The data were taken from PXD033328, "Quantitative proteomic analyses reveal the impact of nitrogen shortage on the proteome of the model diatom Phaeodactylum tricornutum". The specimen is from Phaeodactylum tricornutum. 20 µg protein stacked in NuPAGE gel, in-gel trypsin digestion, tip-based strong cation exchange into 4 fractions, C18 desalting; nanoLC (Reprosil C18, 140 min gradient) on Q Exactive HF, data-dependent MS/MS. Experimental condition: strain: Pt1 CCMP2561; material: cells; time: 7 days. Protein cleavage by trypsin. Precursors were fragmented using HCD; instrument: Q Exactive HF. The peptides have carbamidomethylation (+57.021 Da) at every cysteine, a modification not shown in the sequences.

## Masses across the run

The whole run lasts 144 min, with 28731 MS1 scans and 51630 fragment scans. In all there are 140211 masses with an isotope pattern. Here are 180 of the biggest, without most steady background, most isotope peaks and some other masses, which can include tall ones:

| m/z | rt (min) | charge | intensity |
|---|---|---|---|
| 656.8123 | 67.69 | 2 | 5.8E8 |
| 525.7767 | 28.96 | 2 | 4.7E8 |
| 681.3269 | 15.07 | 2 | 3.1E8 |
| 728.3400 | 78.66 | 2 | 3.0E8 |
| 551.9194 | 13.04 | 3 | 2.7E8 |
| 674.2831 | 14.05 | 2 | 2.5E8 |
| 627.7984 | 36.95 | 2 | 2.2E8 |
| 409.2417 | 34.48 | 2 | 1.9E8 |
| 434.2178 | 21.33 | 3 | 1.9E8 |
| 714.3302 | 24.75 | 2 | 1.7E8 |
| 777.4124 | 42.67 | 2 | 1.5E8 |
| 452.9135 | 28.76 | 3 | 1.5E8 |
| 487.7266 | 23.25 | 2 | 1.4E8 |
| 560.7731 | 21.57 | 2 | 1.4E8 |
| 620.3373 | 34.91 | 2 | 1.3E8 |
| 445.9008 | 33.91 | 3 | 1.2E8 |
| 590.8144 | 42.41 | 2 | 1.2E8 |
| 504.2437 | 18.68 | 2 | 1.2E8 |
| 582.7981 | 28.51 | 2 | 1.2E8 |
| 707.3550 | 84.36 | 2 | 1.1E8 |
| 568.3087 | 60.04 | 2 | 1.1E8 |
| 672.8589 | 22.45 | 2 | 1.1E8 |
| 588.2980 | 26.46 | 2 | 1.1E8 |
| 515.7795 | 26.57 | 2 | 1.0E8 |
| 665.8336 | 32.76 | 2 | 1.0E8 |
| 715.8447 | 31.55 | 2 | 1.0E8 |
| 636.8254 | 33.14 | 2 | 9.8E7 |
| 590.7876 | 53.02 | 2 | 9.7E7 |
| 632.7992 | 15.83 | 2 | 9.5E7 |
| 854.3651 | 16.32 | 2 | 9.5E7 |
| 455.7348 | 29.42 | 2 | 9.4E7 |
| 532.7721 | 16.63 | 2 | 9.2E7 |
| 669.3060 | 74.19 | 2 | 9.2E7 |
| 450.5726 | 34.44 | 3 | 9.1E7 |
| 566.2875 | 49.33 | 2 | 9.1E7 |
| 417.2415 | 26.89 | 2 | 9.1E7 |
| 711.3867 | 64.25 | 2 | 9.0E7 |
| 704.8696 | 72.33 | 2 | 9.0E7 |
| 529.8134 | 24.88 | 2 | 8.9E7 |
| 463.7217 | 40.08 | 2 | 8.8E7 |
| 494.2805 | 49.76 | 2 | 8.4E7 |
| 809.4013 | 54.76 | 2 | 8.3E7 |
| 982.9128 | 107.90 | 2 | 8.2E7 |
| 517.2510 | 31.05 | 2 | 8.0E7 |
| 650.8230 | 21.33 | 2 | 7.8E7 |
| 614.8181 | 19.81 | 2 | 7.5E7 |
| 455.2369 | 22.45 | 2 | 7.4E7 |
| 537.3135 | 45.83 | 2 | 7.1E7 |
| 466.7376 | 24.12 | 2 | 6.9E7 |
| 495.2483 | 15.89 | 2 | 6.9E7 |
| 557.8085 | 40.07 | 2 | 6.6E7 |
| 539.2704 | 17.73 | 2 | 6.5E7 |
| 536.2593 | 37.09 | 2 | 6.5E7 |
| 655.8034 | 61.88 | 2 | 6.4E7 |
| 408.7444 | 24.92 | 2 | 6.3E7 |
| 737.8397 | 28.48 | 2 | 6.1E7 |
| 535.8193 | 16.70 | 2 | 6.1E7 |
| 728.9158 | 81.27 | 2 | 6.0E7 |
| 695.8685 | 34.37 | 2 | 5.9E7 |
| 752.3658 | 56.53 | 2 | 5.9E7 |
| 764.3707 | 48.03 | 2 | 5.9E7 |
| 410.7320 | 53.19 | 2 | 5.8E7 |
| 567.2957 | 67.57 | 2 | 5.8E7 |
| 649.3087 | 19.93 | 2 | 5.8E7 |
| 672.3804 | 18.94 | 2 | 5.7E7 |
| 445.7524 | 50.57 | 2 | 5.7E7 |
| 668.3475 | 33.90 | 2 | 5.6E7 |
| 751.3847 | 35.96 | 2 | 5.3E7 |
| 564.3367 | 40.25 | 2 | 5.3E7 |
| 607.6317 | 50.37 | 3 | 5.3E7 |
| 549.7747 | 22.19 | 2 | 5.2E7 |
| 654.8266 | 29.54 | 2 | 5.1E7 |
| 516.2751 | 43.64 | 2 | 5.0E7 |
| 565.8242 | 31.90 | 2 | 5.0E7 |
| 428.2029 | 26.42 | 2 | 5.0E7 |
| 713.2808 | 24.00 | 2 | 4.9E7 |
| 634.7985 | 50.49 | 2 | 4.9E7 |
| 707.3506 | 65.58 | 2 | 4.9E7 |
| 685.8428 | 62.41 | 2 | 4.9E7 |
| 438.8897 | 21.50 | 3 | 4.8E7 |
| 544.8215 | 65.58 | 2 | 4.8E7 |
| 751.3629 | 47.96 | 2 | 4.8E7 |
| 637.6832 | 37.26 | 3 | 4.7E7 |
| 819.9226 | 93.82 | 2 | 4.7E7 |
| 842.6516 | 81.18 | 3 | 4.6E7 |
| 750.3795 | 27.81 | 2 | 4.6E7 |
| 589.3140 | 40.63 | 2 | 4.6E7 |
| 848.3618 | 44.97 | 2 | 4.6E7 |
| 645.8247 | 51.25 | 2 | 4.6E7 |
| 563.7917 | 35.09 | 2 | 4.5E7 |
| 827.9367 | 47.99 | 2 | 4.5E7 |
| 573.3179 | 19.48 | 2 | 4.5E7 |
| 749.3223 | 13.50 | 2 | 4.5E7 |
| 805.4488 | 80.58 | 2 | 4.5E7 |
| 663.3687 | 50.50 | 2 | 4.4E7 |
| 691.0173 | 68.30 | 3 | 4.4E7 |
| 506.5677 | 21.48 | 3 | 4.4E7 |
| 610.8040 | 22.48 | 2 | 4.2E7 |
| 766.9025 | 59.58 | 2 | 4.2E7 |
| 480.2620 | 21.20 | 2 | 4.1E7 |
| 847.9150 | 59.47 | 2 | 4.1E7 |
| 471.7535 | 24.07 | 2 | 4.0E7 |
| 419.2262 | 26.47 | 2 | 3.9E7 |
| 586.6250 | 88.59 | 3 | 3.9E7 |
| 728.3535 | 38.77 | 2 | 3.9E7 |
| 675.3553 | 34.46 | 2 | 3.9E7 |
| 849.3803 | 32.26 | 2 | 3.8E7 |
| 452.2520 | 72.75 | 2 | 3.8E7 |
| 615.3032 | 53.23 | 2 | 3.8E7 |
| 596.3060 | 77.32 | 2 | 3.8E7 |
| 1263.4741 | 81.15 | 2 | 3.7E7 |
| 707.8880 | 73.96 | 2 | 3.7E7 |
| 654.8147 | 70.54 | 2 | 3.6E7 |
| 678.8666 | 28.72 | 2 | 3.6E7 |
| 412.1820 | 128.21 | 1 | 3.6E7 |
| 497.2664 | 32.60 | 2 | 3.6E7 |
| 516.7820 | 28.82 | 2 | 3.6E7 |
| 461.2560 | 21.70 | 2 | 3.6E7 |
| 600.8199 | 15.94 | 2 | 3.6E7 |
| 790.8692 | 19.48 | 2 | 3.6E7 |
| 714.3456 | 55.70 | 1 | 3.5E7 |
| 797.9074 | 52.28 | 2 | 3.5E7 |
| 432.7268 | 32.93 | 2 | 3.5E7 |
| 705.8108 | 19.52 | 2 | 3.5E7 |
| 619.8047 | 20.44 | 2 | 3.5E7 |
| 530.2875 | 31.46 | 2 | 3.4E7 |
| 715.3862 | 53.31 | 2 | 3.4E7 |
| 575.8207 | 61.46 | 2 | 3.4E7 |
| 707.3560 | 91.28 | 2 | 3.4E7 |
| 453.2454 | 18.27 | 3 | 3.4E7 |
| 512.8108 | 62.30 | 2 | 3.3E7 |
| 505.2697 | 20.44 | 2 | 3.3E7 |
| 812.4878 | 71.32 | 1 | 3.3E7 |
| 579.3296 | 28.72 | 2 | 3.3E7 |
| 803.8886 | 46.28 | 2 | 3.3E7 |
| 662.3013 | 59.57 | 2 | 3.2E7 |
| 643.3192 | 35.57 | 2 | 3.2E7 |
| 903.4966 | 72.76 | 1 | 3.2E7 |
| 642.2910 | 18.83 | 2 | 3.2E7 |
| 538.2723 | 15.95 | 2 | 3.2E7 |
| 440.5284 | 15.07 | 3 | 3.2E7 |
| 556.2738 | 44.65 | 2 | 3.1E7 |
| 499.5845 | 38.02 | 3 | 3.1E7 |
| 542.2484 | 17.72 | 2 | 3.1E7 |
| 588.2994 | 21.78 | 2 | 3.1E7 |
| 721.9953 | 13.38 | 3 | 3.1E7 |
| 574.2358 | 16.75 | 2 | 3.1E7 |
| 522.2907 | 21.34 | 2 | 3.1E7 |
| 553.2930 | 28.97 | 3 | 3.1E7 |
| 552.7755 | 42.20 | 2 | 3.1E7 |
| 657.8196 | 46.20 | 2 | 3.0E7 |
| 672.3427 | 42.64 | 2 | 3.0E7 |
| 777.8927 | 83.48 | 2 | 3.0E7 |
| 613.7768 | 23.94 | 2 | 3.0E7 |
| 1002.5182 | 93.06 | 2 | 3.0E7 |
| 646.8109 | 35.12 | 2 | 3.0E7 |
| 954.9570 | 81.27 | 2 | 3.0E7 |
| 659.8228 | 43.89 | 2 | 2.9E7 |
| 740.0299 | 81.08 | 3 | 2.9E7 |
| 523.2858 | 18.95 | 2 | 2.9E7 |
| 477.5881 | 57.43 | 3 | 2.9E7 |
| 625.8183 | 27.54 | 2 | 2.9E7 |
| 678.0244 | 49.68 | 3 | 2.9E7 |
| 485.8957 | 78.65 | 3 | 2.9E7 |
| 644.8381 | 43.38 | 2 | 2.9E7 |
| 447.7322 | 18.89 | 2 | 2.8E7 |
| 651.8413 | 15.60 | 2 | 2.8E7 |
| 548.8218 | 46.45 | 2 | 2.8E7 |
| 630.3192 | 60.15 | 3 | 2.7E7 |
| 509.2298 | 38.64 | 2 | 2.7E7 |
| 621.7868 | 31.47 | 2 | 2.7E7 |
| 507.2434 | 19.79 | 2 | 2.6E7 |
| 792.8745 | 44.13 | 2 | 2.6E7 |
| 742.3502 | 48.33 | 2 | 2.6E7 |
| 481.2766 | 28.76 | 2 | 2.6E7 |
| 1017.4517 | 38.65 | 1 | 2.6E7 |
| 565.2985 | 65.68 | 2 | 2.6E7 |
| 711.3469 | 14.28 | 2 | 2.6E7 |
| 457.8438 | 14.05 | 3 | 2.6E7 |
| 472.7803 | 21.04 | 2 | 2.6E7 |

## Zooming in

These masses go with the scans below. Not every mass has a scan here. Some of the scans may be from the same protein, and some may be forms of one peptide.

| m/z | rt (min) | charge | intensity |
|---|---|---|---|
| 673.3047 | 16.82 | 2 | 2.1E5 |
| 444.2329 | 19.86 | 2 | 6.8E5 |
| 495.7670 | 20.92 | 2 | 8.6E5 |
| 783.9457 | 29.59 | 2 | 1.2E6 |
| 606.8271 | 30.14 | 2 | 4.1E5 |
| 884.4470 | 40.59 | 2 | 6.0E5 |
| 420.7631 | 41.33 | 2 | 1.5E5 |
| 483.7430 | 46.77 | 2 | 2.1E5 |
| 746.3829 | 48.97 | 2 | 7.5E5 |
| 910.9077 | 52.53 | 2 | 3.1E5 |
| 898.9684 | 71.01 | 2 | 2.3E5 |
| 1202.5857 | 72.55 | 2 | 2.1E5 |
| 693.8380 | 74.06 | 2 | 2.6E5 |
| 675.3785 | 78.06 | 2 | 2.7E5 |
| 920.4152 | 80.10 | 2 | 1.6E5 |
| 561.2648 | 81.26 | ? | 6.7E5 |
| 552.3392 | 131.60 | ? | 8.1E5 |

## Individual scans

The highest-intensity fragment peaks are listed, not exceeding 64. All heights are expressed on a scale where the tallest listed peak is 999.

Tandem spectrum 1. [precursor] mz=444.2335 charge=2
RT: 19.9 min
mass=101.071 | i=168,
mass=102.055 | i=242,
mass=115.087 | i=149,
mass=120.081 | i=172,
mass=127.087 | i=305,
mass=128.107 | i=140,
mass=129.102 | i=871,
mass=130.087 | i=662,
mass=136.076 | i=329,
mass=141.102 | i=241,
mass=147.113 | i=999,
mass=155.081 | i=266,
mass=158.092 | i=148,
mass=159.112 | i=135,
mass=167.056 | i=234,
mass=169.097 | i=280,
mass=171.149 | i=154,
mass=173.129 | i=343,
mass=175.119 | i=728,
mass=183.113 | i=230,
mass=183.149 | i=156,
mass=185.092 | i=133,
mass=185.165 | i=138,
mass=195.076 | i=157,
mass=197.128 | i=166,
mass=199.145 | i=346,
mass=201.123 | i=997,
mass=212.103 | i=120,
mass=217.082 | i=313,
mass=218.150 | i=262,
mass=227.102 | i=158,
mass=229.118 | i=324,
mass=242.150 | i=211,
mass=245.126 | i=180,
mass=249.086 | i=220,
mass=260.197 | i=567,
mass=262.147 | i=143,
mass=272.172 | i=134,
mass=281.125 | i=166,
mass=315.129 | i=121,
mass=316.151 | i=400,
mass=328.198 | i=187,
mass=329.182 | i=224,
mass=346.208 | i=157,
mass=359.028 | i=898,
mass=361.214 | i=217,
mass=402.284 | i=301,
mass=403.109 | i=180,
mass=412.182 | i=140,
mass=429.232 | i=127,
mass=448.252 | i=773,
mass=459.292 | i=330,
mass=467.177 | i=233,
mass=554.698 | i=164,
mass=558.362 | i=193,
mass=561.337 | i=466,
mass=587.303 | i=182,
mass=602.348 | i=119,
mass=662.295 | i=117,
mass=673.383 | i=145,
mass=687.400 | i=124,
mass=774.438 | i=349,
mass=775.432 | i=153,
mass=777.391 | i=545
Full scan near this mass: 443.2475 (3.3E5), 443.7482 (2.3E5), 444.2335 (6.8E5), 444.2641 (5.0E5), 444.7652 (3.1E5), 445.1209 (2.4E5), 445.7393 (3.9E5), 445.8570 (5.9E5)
Peptide matches:
- GDGPLSVSR, 90%
Protein: PDZ domain-containing protein (PHATRDRAFT_42501, B7FRI1)
Peaks accounted for:
448.252	y4
175.119	y1
561.337	y5
361.214	y3
245.126	y2-NH3
158.092	y1-NH3
262.147	y2
Probably mixed in: ISEVLQAK [z=2] - y1 147.113, b2 201.123, y2 218.150, y3 346.208, b4 429.232, y4 459.292, y5 558.362, y6 687.400, y7 774.438

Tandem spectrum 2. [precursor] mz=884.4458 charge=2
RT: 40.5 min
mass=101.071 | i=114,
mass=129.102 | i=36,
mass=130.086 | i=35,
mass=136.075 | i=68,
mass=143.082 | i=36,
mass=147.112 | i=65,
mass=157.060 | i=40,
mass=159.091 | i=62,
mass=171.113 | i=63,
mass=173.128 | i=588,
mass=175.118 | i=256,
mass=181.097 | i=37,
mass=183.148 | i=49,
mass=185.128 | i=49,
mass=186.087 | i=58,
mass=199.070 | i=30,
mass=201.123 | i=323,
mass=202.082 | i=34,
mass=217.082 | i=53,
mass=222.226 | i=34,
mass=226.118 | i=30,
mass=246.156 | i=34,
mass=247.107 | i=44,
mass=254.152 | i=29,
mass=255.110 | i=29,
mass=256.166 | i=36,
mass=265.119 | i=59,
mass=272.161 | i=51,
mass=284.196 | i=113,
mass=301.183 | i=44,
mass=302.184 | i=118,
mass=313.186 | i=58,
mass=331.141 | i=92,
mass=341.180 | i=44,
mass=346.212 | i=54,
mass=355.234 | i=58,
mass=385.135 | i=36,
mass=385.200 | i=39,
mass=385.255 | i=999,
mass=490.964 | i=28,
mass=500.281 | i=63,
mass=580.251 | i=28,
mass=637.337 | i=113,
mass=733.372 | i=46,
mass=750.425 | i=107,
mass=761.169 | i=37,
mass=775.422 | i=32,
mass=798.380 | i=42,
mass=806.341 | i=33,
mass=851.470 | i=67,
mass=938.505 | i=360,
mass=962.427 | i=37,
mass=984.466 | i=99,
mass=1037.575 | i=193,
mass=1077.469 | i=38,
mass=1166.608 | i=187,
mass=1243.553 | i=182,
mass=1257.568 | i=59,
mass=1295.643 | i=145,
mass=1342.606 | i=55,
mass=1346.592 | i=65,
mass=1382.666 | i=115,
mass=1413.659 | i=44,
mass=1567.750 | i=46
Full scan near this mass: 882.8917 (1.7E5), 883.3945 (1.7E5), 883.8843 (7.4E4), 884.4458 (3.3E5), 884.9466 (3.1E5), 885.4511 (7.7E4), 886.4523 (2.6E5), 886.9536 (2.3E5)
Peptide matches:
- AVIAAVGSDSVGASSSAYR, 90%
Protein: SET domain-containing protein (PTTT1_LOCUS2480, A0A8J9RY90)
Peaks accounted for:
175.118	y1
1243.553	y13
284.196	b3
984.466	y10
136.075	imm. Y
171.113	b2
355.234	b4
1342.606	y14
1413.659	y15
798.380	y8

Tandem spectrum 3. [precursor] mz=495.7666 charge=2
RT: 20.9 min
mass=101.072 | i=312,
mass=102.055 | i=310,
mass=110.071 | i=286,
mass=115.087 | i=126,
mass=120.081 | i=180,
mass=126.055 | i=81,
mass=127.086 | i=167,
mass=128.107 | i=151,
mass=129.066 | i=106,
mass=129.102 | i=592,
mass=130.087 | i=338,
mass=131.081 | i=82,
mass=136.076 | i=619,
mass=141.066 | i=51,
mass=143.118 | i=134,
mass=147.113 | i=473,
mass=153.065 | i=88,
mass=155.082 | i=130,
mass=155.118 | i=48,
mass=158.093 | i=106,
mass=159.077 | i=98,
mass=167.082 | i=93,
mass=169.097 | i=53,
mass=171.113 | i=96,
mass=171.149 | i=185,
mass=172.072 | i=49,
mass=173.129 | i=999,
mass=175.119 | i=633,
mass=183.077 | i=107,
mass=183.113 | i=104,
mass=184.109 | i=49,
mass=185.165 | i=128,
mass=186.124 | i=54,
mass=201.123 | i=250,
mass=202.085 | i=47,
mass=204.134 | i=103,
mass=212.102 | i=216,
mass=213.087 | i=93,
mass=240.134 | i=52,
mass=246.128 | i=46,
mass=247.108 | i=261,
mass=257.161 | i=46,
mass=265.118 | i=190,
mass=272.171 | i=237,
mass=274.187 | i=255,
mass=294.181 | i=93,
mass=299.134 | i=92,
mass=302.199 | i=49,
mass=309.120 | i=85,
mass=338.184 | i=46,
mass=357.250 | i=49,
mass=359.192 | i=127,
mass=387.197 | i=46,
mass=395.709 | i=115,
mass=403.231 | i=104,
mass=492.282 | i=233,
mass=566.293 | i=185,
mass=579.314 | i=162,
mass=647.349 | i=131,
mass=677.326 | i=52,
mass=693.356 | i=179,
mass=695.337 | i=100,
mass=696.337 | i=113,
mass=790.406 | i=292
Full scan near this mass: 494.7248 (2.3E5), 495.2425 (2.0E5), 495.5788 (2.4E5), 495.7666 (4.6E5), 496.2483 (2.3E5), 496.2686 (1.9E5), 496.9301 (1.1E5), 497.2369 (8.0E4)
Peptide matches:
- TVPNSPTFK, 99%
Protein: NADH:ubiquinone oxidoreductase intermediate-associated protein 30 domain-containing protein (PHATRDRAFT_49580, B7GB40)
Peaks accounted for:
173.129	a2
129.102	y1-H2O
147.113	y1
130.087	y1-NH3
790.406	y7
201.123	b2
492.282	y4
120.081	imm. F
693.356	y6
579.314	y5
395.709	y7²⁺
183.113	b2-H2O
294.181	y2
299.134	internal-PNS
387.197	y7-NH3²⁺

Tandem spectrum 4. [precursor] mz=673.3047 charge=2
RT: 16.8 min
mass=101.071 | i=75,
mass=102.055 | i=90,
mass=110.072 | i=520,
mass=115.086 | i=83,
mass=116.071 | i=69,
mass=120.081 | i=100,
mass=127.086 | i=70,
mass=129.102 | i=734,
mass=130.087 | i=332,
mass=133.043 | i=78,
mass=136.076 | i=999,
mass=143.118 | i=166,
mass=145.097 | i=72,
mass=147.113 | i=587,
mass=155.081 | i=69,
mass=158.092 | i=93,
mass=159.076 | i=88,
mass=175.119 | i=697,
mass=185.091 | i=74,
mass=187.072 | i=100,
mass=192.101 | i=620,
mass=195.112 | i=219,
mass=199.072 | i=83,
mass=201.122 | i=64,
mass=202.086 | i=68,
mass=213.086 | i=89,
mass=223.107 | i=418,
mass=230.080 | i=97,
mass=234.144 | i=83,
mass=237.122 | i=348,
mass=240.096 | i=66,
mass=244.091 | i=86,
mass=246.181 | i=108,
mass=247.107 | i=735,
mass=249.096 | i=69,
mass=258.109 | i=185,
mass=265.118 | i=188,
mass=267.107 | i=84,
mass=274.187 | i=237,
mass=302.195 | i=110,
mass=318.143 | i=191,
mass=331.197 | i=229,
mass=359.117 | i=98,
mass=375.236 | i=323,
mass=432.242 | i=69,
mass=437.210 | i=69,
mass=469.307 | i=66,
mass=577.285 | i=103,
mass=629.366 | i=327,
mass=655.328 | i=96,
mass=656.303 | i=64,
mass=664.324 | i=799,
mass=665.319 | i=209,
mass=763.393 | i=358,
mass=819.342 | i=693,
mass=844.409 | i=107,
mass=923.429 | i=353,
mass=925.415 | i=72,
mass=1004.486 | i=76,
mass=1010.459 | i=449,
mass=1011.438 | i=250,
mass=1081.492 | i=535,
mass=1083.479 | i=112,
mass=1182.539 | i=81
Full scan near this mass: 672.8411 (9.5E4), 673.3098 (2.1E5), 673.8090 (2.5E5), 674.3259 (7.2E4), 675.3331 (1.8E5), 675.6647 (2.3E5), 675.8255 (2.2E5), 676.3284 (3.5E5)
Peptide matches:
- YTASCVSSDTVR, 99%
Protein: PDZ domain-containing protein (PHATRDRAFT_42501, B7FRI1)
Peaks accounted for:
136.076	imm. Y
664.324	y6
247.107	b2-H2O
175.119	y1
1081.492	y10
1010.459	y9
763.393	y7
923.429	y8
237.122	a2
375.236	y3
274.187	y2
318.143	b3-H2O
265.118	b2
158.092	y1-NH3
159.076	internal-AS
1182.539	y11
133.043	imm. C(cam)
201.122	internal-TV

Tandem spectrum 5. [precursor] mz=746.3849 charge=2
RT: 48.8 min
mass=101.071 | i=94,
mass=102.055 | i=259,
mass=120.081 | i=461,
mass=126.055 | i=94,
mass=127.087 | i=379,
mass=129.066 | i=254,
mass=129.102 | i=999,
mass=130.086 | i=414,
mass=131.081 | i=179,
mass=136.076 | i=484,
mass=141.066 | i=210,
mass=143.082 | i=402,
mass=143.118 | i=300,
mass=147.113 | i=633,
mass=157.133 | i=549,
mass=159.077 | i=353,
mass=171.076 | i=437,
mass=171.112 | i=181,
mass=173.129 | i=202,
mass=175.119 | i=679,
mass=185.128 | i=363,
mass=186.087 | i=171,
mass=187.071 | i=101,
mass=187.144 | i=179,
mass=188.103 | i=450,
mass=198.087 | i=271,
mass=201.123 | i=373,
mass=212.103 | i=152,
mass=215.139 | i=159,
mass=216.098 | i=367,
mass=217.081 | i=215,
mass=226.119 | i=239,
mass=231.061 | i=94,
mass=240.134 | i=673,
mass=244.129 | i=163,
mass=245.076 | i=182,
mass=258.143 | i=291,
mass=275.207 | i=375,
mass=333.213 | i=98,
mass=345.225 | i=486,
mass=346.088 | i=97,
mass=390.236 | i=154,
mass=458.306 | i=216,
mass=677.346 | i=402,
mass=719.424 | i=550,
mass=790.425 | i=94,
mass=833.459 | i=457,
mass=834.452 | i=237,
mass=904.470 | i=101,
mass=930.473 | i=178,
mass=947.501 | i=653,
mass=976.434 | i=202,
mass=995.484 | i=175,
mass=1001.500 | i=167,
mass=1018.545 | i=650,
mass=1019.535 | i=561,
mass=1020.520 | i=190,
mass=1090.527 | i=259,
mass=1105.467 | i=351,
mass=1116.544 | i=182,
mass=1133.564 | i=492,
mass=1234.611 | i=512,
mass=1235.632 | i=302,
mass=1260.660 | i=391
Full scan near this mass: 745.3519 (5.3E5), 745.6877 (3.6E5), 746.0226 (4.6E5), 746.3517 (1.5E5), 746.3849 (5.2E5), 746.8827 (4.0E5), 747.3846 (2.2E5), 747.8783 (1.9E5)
Peptide matches:
- GTVTDANNGGFIGIR, 99%
Protein: NADH:ubiquinone oxidoreductase intermediate-associated protein 30 domain-containing protein (PHATRDRAFT_49580, B7GB40)
Peaks accounted for:
175.119	y1
240.134	b3-H2O
947.501	y9
1018.545	y10
719.424	y7
1234.611	y12
1133.564	y11
345.225	y3
120.081	imm. F
833.459	y8
159.077	b2
258.143	b3
458.306	y4
141.066	b2-H2O
1116.544	y11-NH3
131.081	a2
930.473	y9-NH3
1001.500	y10-NH3

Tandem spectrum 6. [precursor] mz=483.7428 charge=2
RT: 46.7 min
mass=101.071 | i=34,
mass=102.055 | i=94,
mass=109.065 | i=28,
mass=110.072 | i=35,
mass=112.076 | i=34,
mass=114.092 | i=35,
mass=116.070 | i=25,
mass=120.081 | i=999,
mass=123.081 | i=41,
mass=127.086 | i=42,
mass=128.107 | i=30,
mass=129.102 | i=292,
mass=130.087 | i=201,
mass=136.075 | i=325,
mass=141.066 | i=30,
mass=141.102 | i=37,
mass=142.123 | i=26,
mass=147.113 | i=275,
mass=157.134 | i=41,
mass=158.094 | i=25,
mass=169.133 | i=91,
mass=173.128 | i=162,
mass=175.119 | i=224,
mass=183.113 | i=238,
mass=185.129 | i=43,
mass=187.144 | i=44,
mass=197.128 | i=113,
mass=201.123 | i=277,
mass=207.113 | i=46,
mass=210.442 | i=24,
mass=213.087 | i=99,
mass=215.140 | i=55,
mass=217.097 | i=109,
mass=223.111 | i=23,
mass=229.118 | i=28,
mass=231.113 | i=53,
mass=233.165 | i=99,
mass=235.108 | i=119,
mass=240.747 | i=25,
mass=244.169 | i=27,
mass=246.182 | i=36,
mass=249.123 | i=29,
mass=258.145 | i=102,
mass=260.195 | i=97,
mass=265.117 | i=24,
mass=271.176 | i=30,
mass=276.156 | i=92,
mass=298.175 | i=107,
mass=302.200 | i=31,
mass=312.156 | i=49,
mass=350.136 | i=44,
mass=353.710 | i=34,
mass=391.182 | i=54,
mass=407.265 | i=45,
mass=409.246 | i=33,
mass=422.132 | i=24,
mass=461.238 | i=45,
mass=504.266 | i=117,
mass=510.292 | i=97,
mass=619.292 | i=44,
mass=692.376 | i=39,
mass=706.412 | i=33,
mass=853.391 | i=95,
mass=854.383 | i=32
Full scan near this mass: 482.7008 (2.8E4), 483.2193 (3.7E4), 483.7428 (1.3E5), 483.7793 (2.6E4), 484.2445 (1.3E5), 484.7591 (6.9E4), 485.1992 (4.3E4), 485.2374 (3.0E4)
Peptide matches:
- ISFDIDEK, 99%
Protein: SET domain-containing protein (PTTT1_LOCUS2480, A0A8J9RY90)
Peaks accounted for:
120.081	imm. F
129.102	y1-H2O
201.123	b2
147.113	y1
183.113	b2-H2O
130.087	y1-NH3
173.128	a2
235.108	internal-SF
504.266	y4
217.097	internal-SF-H2O
258.145	y2-H2O
853.391	y7
102.055	imm. E
276.156	y2
391.182	y3
207.113	internal-SF-CO
350.136	internal-SFD
619.292	y5
229.118	internal-DI

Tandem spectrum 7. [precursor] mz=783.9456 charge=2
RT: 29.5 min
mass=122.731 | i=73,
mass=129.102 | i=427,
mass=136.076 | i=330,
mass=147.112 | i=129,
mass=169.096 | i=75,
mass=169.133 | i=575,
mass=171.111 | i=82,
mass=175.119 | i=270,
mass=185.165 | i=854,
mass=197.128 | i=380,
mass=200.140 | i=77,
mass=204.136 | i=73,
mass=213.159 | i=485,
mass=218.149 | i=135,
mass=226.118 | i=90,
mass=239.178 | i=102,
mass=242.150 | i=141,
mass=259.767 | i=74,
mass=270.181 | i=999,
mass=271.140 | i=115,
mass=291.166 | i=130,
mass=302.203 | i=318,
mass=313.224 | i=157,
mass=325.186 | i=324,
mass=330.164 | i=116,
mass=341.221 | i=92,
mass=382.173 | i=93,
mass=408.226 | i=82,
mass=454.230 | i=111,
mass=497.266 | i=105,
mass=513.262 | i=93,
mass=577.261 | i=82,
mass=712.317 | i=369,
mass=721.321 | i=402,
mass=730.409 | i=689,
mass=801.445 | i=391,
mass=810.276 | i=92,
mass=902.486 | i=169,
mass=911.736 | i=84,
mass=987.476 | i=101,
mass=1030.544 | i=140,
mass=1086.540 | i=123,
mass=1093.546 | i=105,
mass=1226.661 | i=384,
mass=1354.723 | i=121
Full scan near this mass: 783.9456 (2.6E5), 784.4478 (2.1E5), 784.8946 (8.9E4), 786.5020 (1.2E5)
Peptide matches:
- VIGAPVQTAPNTTVAK, 75%
Peaks accounted for:
270.181	b3
185.165	a2
730.409	y7
169.133	internal-PV-CO
213.159	b2
129.102	y1-H2O
801.445	y8
1226.661	y12
197.128	internal-PV
325.186	internal-PVQ
902.486	y9
313.224	a4
242.150	internal-IGA
1030.544	y10
218.149	y2
147.112	y1
1354.723	y14
513.262	internal-PNTTV
341.221	b4
226.118	internal-GAP
171.111	internal-IG
200.140	y2-H2O
169.096	internal-AP

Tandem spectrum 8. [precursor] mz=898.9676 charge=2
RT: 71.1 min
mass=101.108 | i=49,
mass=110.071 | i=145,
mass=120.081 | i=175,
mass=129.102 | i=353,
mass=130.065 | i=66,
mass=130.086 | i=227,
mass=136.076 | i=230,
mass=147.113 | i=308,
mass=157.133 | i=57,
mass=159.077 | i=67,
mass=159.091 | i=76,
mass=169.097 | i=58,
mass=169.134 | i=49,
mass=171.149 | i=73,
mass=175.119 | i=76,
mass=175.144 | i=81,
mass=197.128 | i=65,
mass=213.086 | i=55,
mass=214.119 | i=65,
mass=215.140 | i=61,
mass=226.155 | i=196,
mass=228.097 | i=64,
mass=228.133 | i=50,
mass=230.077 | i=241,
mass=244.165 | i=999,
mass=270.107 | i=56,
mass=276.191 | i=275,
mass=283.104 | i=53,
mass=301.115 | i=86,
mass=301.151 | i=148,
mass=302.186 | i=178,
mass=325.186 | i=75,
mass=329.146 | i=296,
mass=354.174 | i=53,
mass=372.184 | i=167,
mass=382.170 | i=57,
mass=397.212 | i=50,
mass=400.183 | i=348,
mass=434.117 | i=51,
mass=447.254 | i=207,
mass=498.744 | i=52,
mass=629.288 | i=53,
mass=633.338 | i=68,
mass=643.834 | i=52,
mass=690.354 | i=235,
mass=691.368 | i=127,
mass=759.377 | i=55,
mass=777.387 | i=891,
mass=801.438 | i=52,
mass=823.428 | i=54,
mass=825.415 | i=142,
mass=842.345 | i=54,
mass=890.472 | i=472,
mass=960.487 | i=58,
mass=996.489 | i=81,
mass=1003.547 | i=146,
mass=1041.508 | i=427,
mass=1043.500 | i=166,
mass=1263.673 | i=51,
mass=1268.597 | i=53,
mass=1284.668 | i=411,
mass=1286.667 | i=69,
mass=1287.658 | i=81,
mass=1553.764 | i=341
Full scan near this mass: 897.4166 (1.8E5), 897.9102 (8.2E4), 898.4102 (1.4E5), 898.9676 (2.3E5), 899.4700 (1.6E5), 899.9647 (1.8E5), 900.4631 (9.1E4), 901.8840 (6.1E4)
Peptide matches:
- TPTPFVWWRSTGHPK, 35%
Protein: Uncharacterized protein (PTTT1_LOCUS14838, A0A8J9S699), if the peptide is right
Peaks accounted for:
244.165	y2
777.387	b13²⁺
129.102	y1-H2O
1553.764	b13
147.113	y1
130.086	y1-NH3
226.155	y2-H2O
120.081	imm. F
110.071	imm. H
159.091	imm. W
397.212	b4
101.108	imm. K

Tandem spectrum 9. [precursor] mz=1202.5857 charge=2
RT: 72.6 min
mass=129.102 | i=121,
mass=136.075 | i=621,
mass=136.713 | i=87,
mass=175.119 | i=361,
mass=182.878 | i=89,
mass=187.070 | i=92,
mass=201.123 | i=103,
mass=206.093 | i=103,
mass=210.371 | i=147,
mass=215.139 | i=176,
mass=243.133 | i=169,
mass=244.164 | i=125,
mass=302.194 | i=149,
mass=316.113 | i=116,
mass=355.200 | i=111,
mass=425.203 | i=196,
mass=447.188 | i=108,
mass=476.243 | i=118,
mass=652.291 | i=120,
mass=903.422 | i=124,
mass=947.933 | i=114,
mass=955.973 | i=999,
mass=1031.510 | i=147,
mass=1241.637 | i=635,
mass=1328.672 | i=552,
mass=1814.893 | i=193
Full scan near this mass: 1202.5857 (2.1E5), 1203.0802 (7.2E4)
Peptide matches:
- ELYSPPTESASPLGAANEISVDR at M+1, 90%
Protein: PDZ domain-containing protein (PHATRDRAFT_42501, B7FRI1)
Peaks accounted for:
955.973	y19²⁺
1241.637	y12
136.075	imm. Y
1328.672	y13
175.119	y1
425.203	internal-PPTE
215.139	a2
243.133	b2
1031.510	y10
476.243	y4
201.123	internal-IS

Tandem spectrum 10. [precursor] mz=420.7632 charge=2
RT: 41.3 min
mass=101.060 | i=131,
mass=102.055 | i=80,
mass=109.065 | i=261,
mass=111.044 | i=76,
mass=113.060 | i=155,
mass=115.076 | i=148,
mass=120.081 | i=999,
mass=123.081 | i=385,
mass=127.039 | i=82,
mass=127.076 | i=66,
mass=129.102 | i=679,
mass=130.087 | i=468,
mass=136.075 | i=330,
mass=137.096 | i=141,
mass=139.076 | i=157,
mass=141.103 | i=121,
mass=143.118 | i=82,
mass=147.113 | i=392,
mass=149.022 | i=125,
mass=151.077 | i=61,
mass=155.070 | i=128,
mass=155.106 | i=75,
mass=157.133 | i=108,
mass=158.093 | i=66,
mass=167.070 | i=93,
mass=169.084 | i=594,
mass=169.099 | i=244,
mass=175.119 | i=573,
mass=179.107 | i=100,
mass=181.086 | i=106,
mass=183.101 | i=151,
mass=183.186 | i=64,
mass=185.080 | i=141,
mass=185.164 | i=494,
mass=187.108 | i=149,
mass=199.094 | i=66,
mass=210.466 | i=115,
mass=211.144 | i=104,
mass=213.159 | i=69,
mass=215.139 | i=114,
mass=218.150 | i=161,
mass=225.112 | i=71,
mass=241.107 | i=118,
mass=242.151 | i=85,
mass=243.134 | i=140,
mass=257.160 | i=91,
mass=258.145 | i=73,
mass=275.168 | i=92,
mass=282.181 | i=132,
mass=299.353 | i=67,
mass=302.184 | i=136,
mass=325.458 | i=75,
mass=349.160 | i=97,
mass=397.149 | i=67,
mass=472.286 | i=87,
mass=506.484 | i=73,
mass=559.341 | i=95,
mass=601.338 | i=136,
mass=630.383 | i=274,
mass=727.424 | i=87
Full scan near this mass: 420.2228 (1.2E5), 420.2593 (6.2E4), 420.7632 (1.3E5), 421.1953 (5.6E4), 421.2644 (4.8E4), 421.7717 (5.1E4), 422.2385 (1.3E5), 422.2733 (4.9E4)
Peptide matches:
- LPAIIDAK, 70%
Protein: SANT domain-containing protein (PHATRDRAFT_49808, B7GBZ4), if the peptide is right
Peaks accounted for:
129.102	y1-H2O
130.087	y1-NH3
147.113	y1
630.383	y6
218.150	y2
282.181	b3
211.144	b2
559.341	y5

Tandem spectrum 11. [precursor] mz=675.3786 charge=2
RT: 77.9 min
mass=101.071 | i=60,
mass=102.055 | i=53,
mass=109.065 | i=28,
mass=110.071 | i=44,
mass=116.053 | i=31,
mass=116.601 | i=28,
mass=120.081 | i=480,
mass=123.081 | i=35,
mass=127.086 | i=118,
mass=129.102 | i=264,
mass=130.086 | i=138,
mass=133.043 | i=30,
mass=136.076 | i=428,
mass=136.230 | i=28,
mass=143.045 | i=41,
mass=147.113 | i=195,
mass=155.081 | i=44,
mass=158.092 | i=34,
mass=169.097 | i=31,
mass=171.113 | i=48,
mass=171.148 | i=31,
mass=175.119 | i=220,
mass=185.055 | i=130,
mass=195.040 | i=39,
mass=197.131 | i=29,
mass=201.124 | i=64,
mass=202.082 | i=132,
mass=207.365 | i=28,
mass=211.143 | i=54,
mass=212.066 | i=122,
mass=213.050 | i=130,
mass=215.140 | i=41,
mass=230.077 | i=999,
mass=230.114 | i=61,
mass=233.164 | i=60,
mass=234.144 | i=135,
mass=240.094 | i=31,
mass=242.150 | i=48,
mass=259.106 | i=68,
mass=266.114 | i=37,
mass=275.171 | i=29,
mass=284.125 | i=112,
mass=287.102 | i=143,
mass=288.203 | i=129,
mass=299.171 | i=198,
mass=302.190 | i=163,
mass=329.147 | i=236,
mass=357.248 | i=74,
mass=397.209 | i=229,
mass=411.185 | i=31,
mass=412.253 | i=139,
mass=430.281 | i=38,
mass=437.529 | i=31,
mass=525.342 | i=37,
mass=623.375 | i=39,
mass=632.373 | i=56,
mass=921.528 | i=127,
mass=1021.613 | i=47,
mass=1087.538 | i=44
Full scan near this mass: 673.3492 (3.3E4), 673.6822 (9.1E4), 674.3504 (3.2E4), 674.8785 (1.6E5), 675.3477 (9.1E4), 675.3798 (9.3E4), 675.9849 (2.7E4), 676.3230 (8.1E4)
Peptide matches:
- DNVVGLQLIYSK at M+1, 99%
Protein: NADH:ubiquinone oxidoreductase intermediate-associated protein 30 domain-containing protein (PHATRDRAFT_49580, B7GB40)
Peaks accounted for:
230.077	b2
136.076	imm. Y
129.102	y1-H2O
329.147	b3
397.209	y3
299.171	internal-GLQ
147.113	y1
412.253	internal-GLQL
130.086	y1-NH3
234.144	y2
202.082	a2
213.050	b2-NH3
921.528	y8
212.066	b2-H2O
101.071	imm. Q
242.150	internal-LQ
171.113	internal-GL
623.375	y5
411.185	b4-NH3

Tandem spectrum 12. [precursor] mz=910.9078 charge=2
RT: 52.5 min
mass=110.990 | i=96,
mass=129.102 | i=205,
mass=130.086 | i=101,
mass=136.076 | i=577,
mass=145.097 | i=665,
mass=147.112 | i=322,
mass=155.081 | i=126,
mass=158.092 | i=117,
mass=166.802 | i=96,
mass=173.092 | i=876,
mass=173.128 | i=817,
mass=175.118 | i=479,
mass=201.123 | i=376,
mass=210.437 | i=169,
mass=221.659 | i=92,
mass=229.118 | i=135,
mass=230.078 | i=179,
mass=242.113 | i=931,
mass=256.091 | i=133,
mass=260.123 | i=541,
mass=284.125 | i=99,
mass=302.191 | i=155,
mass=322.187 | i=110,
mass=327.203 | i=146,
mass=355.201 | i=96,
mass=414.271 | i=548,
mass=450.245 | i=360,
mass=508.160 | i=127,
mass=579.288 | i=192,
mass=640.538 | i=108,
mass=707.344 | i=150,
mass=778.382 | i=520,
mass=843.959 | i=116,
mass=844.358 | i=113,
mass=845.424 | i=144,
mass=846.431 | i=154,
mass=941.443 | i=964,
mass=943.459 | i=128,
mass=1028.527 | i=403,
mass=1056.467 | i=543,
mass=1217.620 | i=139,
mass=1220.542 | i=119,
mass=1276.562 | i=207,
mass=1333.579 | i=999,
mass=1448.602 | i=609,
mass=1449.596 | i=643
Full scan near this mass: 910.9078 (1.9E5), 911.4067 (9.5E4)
Peptide matches:
- TASIDGGYDYAQEQFR, 99%
Protein: PDZ domain-containing protein (PHATRDRAFT_42501, B7FRI1)
Peaks accounted for:
1333.579	y11
941.443	y7
242.113	b3-H2O
173.092	b2
173.128	internal-SI-CO
145.097	a2
1449.596	y12 isotope
1448.602	y12
136.076	imm. Y
1056.467	y8
260.123	b3
778.382	y6
175.118	y1
201.123	internal-SI
450.245	y3
1276.562	y10
579.288	y4
230.078	internal-DGG
707.344	y5
229.118	internal-ID
155.081	b2-H2O
158.092	y1-NH3
322.187	y2

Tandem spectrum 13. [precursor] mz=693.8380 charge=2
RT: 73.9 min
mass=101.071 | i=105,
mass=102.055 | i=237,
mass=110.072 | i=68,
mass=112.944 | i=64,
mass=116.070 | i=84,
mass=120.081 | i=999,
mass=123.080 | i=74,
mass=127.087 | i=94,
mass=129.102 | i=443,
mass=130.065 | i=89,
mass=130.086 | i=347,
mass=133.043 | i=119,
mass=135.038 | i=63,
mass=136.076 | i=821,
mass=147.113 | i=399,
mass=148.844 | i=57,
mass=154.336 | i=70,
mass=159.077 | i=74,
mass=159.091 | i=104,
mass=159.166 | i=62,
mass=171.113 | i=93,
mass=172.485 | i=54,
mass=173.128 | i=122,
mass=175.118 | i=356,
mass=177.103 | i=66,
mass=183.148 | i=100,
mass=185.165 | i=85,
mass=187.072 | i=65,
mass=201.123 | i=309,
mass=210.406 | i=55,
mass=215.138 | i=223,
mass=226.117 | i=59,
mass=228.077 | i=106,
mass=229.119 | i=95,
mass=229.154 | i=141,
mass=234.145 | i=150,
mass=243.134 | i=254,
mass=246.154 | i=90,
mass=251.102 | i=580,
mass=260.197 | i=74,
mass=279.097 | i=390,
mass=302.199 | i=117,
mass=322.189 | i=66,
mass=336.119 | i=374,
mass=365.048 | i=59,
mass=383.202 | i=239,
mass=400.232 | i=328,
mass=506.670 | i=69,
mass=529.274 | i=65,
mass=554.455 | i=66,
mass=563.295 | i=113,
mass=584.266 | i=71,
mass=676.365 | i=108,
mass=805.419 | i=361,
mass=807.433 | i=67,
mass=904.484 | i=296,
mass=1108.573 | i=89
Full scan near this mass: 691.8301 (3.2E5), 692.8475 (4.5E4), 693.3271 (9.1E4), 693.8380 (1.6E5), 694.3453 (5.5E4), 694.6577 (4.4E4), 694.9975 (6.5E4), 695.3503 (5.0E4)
Peptide matches:
- DYGFVELYPQR, 99%
Protein: SET domain-containing protein (PTTT1_LOCUS2480, A0A8J9RY90)
Peaks accounted for:
120.081	imm. F
136.076	imm. Y
251.102	a2
279.097	b2
336.119	b3
805.419	y6
175.118	y1
400.232	y3
201.123	internal-VE-CO
904.484	y7
243.134	internal-EL
383.202	y3-NH3
102.055	imm. E
215.138	internal-EL-CO
563.295	y4
676.365	y5
101.071	imm. Q
229.119	internal-VE
1108.573	y9
226.117	internal-PQ

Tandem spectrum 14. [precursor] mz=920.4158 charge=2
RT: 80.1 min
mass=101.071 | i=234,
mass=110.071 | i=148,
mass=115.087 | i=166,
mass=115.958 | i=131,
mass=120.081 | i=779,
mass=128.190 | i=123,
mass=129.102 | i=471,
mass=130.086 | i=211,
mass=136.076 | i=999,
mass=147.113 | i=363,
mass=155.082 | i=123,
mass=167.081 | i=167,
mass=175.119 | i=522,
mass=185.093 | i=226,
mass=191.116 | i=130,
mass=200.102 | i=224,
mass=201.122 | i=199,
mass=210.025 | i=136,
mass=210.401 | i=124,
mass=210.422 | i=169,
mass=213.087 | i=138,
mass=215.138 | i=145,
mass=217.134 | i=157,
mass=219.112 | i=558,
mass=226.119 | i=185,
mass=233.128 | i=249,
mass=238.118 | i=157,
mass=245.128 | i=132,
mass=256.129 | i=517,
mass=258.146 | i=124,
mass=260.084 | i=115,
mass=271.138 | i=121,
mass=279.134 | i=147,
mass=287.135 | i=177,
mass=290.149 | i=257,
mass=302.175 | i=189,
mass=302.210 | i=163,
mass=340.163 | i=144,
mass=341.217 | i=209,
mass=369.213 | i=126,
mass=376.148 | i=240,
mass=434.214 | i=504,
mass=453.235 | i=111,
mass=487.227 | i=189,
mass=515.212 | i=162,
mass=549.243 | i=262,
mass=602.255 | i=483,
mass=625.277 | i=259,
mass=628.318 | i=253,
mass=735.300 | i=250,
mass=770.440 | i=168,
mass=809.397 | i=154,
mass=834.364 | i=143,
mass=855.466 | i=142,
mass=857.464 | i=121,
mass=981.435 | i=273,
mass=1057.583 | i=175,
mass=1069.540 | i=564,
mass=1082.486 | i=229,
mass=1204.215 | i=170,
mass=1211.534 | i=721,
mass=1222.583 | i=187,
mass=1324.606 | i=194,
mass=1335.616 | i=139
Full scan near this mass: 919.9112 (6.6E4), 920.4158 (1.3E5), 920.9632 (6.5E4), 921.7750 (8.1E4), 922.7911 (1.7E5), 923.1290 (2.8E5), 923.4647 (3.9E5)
Peptide matches:
- SGDPSAIETFVADDVCR at M+1, 99%
Protein: PDZ domain-containing protein (PHATRDRAFT_42501, B7FRI1)
Peaks accounted for:
120.081	imm. F
1211.534	y10
175.119	y1
256.129	internal-PSA
434.214	y3
981.435	y8
549.243	y4
735.300	y6
1082.486	y9
1324.606	y11
515.212	b6
238.118	internal-PSA-H2O
834.364	y7
369.213	internal-PSAI
260.084	b3

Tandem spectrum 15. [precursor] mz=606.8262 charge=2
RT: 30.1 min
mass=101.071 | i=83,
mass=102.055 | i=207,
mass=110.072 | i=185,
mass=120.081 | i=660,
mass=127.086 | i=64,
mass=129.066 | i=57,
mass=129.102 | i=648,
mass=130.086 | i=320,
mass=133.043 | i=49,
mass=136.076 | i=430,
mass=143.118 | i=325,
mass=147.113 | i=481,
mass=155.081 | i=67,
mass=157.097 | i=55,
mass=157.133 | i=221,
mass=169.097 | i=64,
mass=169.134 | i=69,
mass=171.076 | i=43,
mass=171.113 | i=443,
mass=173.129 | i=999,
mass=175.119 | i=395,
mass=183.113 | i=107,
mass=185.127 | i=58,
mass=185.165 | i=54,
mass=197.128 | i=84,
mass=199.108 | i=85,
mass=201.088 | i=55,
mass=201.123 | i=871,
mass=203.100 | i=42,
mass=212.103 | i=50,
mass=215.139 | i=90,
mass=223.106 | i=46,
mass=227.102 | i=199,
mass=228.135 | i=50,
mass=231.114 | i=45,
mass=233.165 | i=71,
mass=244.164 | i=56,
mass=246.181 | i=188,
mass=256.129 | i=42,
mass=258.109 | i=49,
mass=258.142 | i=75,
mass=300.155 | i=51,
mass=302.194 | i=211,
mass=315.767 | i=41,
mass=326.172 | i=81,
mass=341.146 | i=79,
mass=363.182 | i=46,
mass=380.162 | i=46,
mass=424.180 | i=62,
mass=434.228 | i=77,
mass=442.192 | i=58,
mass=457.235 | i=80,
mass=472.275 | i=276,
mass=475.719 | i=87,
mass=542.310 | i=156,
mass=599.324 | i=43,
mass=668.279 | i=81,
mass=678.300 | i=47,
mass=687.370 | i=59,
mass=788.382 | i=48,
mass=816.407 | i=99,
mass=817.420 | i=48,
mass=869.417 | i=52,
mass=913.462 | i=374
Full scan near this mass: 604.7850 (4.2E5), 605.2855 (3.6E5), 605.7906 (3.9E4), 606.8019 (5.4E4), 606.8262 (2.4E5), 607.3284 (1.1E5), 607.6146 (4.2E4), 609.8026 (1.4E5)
Peptide matches:
- SIVPENTPEVK, 99%
Protein: SET domain-containing protein (PTTT1_LOCUS2480, A0A8J9RY90)
Peaks accounted for:
173.129	a2
201.123	b2
129.102	y1-H2O
147.113	y1
913.462	y8
130.086	y1-NH3
472.275	y4
102.055	imm. E
246.181	y2
183.113	b2-H2O
816.407	y7
326.172	internal-VPE
457.235	y8²⁺
341.146	internal-PEN
687.370	y6
442.192	internal-PENT

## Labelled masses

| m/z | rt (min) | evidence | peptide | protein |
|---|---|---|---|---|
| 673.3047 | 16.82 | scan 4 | YTASCVSSDTVR | PDZ domain-containing protein (B7FRI1) |
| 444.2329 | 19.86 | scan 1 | GDGPLSVSR | PDZ domain-containing protein (B7FRI1) |
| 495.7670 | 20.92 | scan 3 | TVPNSPTFK | NADH:ubiquinone oxidoreductase intermediate-associated protein 30 domain-containing protein (B7GB40) |
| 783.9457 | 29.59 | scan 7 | VIGAPVQTAPNTTVAK (uncertain) | - |
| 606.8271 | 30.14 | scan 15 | SIVPENTPEVK | SET domain-containing protein (A0A8J9RY90) |
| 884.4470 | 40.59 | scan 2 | AVIAAVGSDSVGASSSAYR | SET domain-containing protein (A0A8J9RY90) |
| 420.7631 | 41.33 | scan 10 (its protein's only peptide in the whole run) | LPAIIDAK (uncertain) | SANT domain-containing protein (B7GBZ4), if the peptide is right (rests on one peptide) |
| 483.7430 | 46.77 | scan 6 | ISFDIDEK | SET domain-containing protein (A0A8J9RY90) |
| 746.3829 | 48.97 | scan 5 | GTVTDANNGGFIGIR | NADH:ubiquinone oxidoreductase intermediate-associated protein 30 domain-containing protein (B7GB40) |
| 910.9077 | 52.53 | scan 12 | TASIDGGYDYAQEQFR | PDZ domain-containing protein (B7FRI1) |
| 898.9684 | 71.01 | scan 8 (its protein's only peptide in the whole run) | TPTPFVWWRSTGHPK (only a guess) | Uncharacterized protein (A0A8J9S699), if the peptide is right (rests on one peptide) |
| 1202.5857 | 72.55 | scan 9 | ELYSPPTESASPLGAANEISVDR at M+1 | PDZ domain-containing protein (B7FRI1) |
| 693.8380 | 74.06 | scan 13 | DYGFVELYPQR | SET domain-containing protein (A0A8J9RY90) |
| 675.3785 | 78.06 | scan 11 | DNVVGLQLIYSK at M+1 | NADH:ubiquinone oxidoreductase intermediate-associated protein 30 domain-containing protein (B7GB40) |
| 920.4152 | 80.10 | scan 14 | SGDPSAIETFVADDVCR at M+1 | PDZ domain-containing protein (B7FRI1) |
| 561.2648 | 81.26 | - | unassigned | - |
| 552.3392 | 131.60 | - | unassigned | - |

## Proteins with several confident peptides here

- Scans 1, 4, 9, 12 and 14: 5 peptides of PDZ domain-containing protein (PHATRDRAFT_42501, B7FRI1). These scans cover residues 45-61, 74-85, 551-573 and 599-623 of its 755 residues.
- Scans 2, 6, 13 and 15: 4 peptides of SET domain-containing protein (PTTT1_LOCUS2480, A0A8J9RY90). These scans cover residues 319-329, 337-344, 830-848 and 1167-1177 of its 1270 residues.
- Scans 3, 5 and 11: 3 peptides of NADH:ubiquinone oxidoreductase intermediate-associated protein 30 domain-containing protein (PHATRDRAFT_49580, B7GB40). These scans cover residues 116-130, 200-208 and 210-221 of its 247 residues.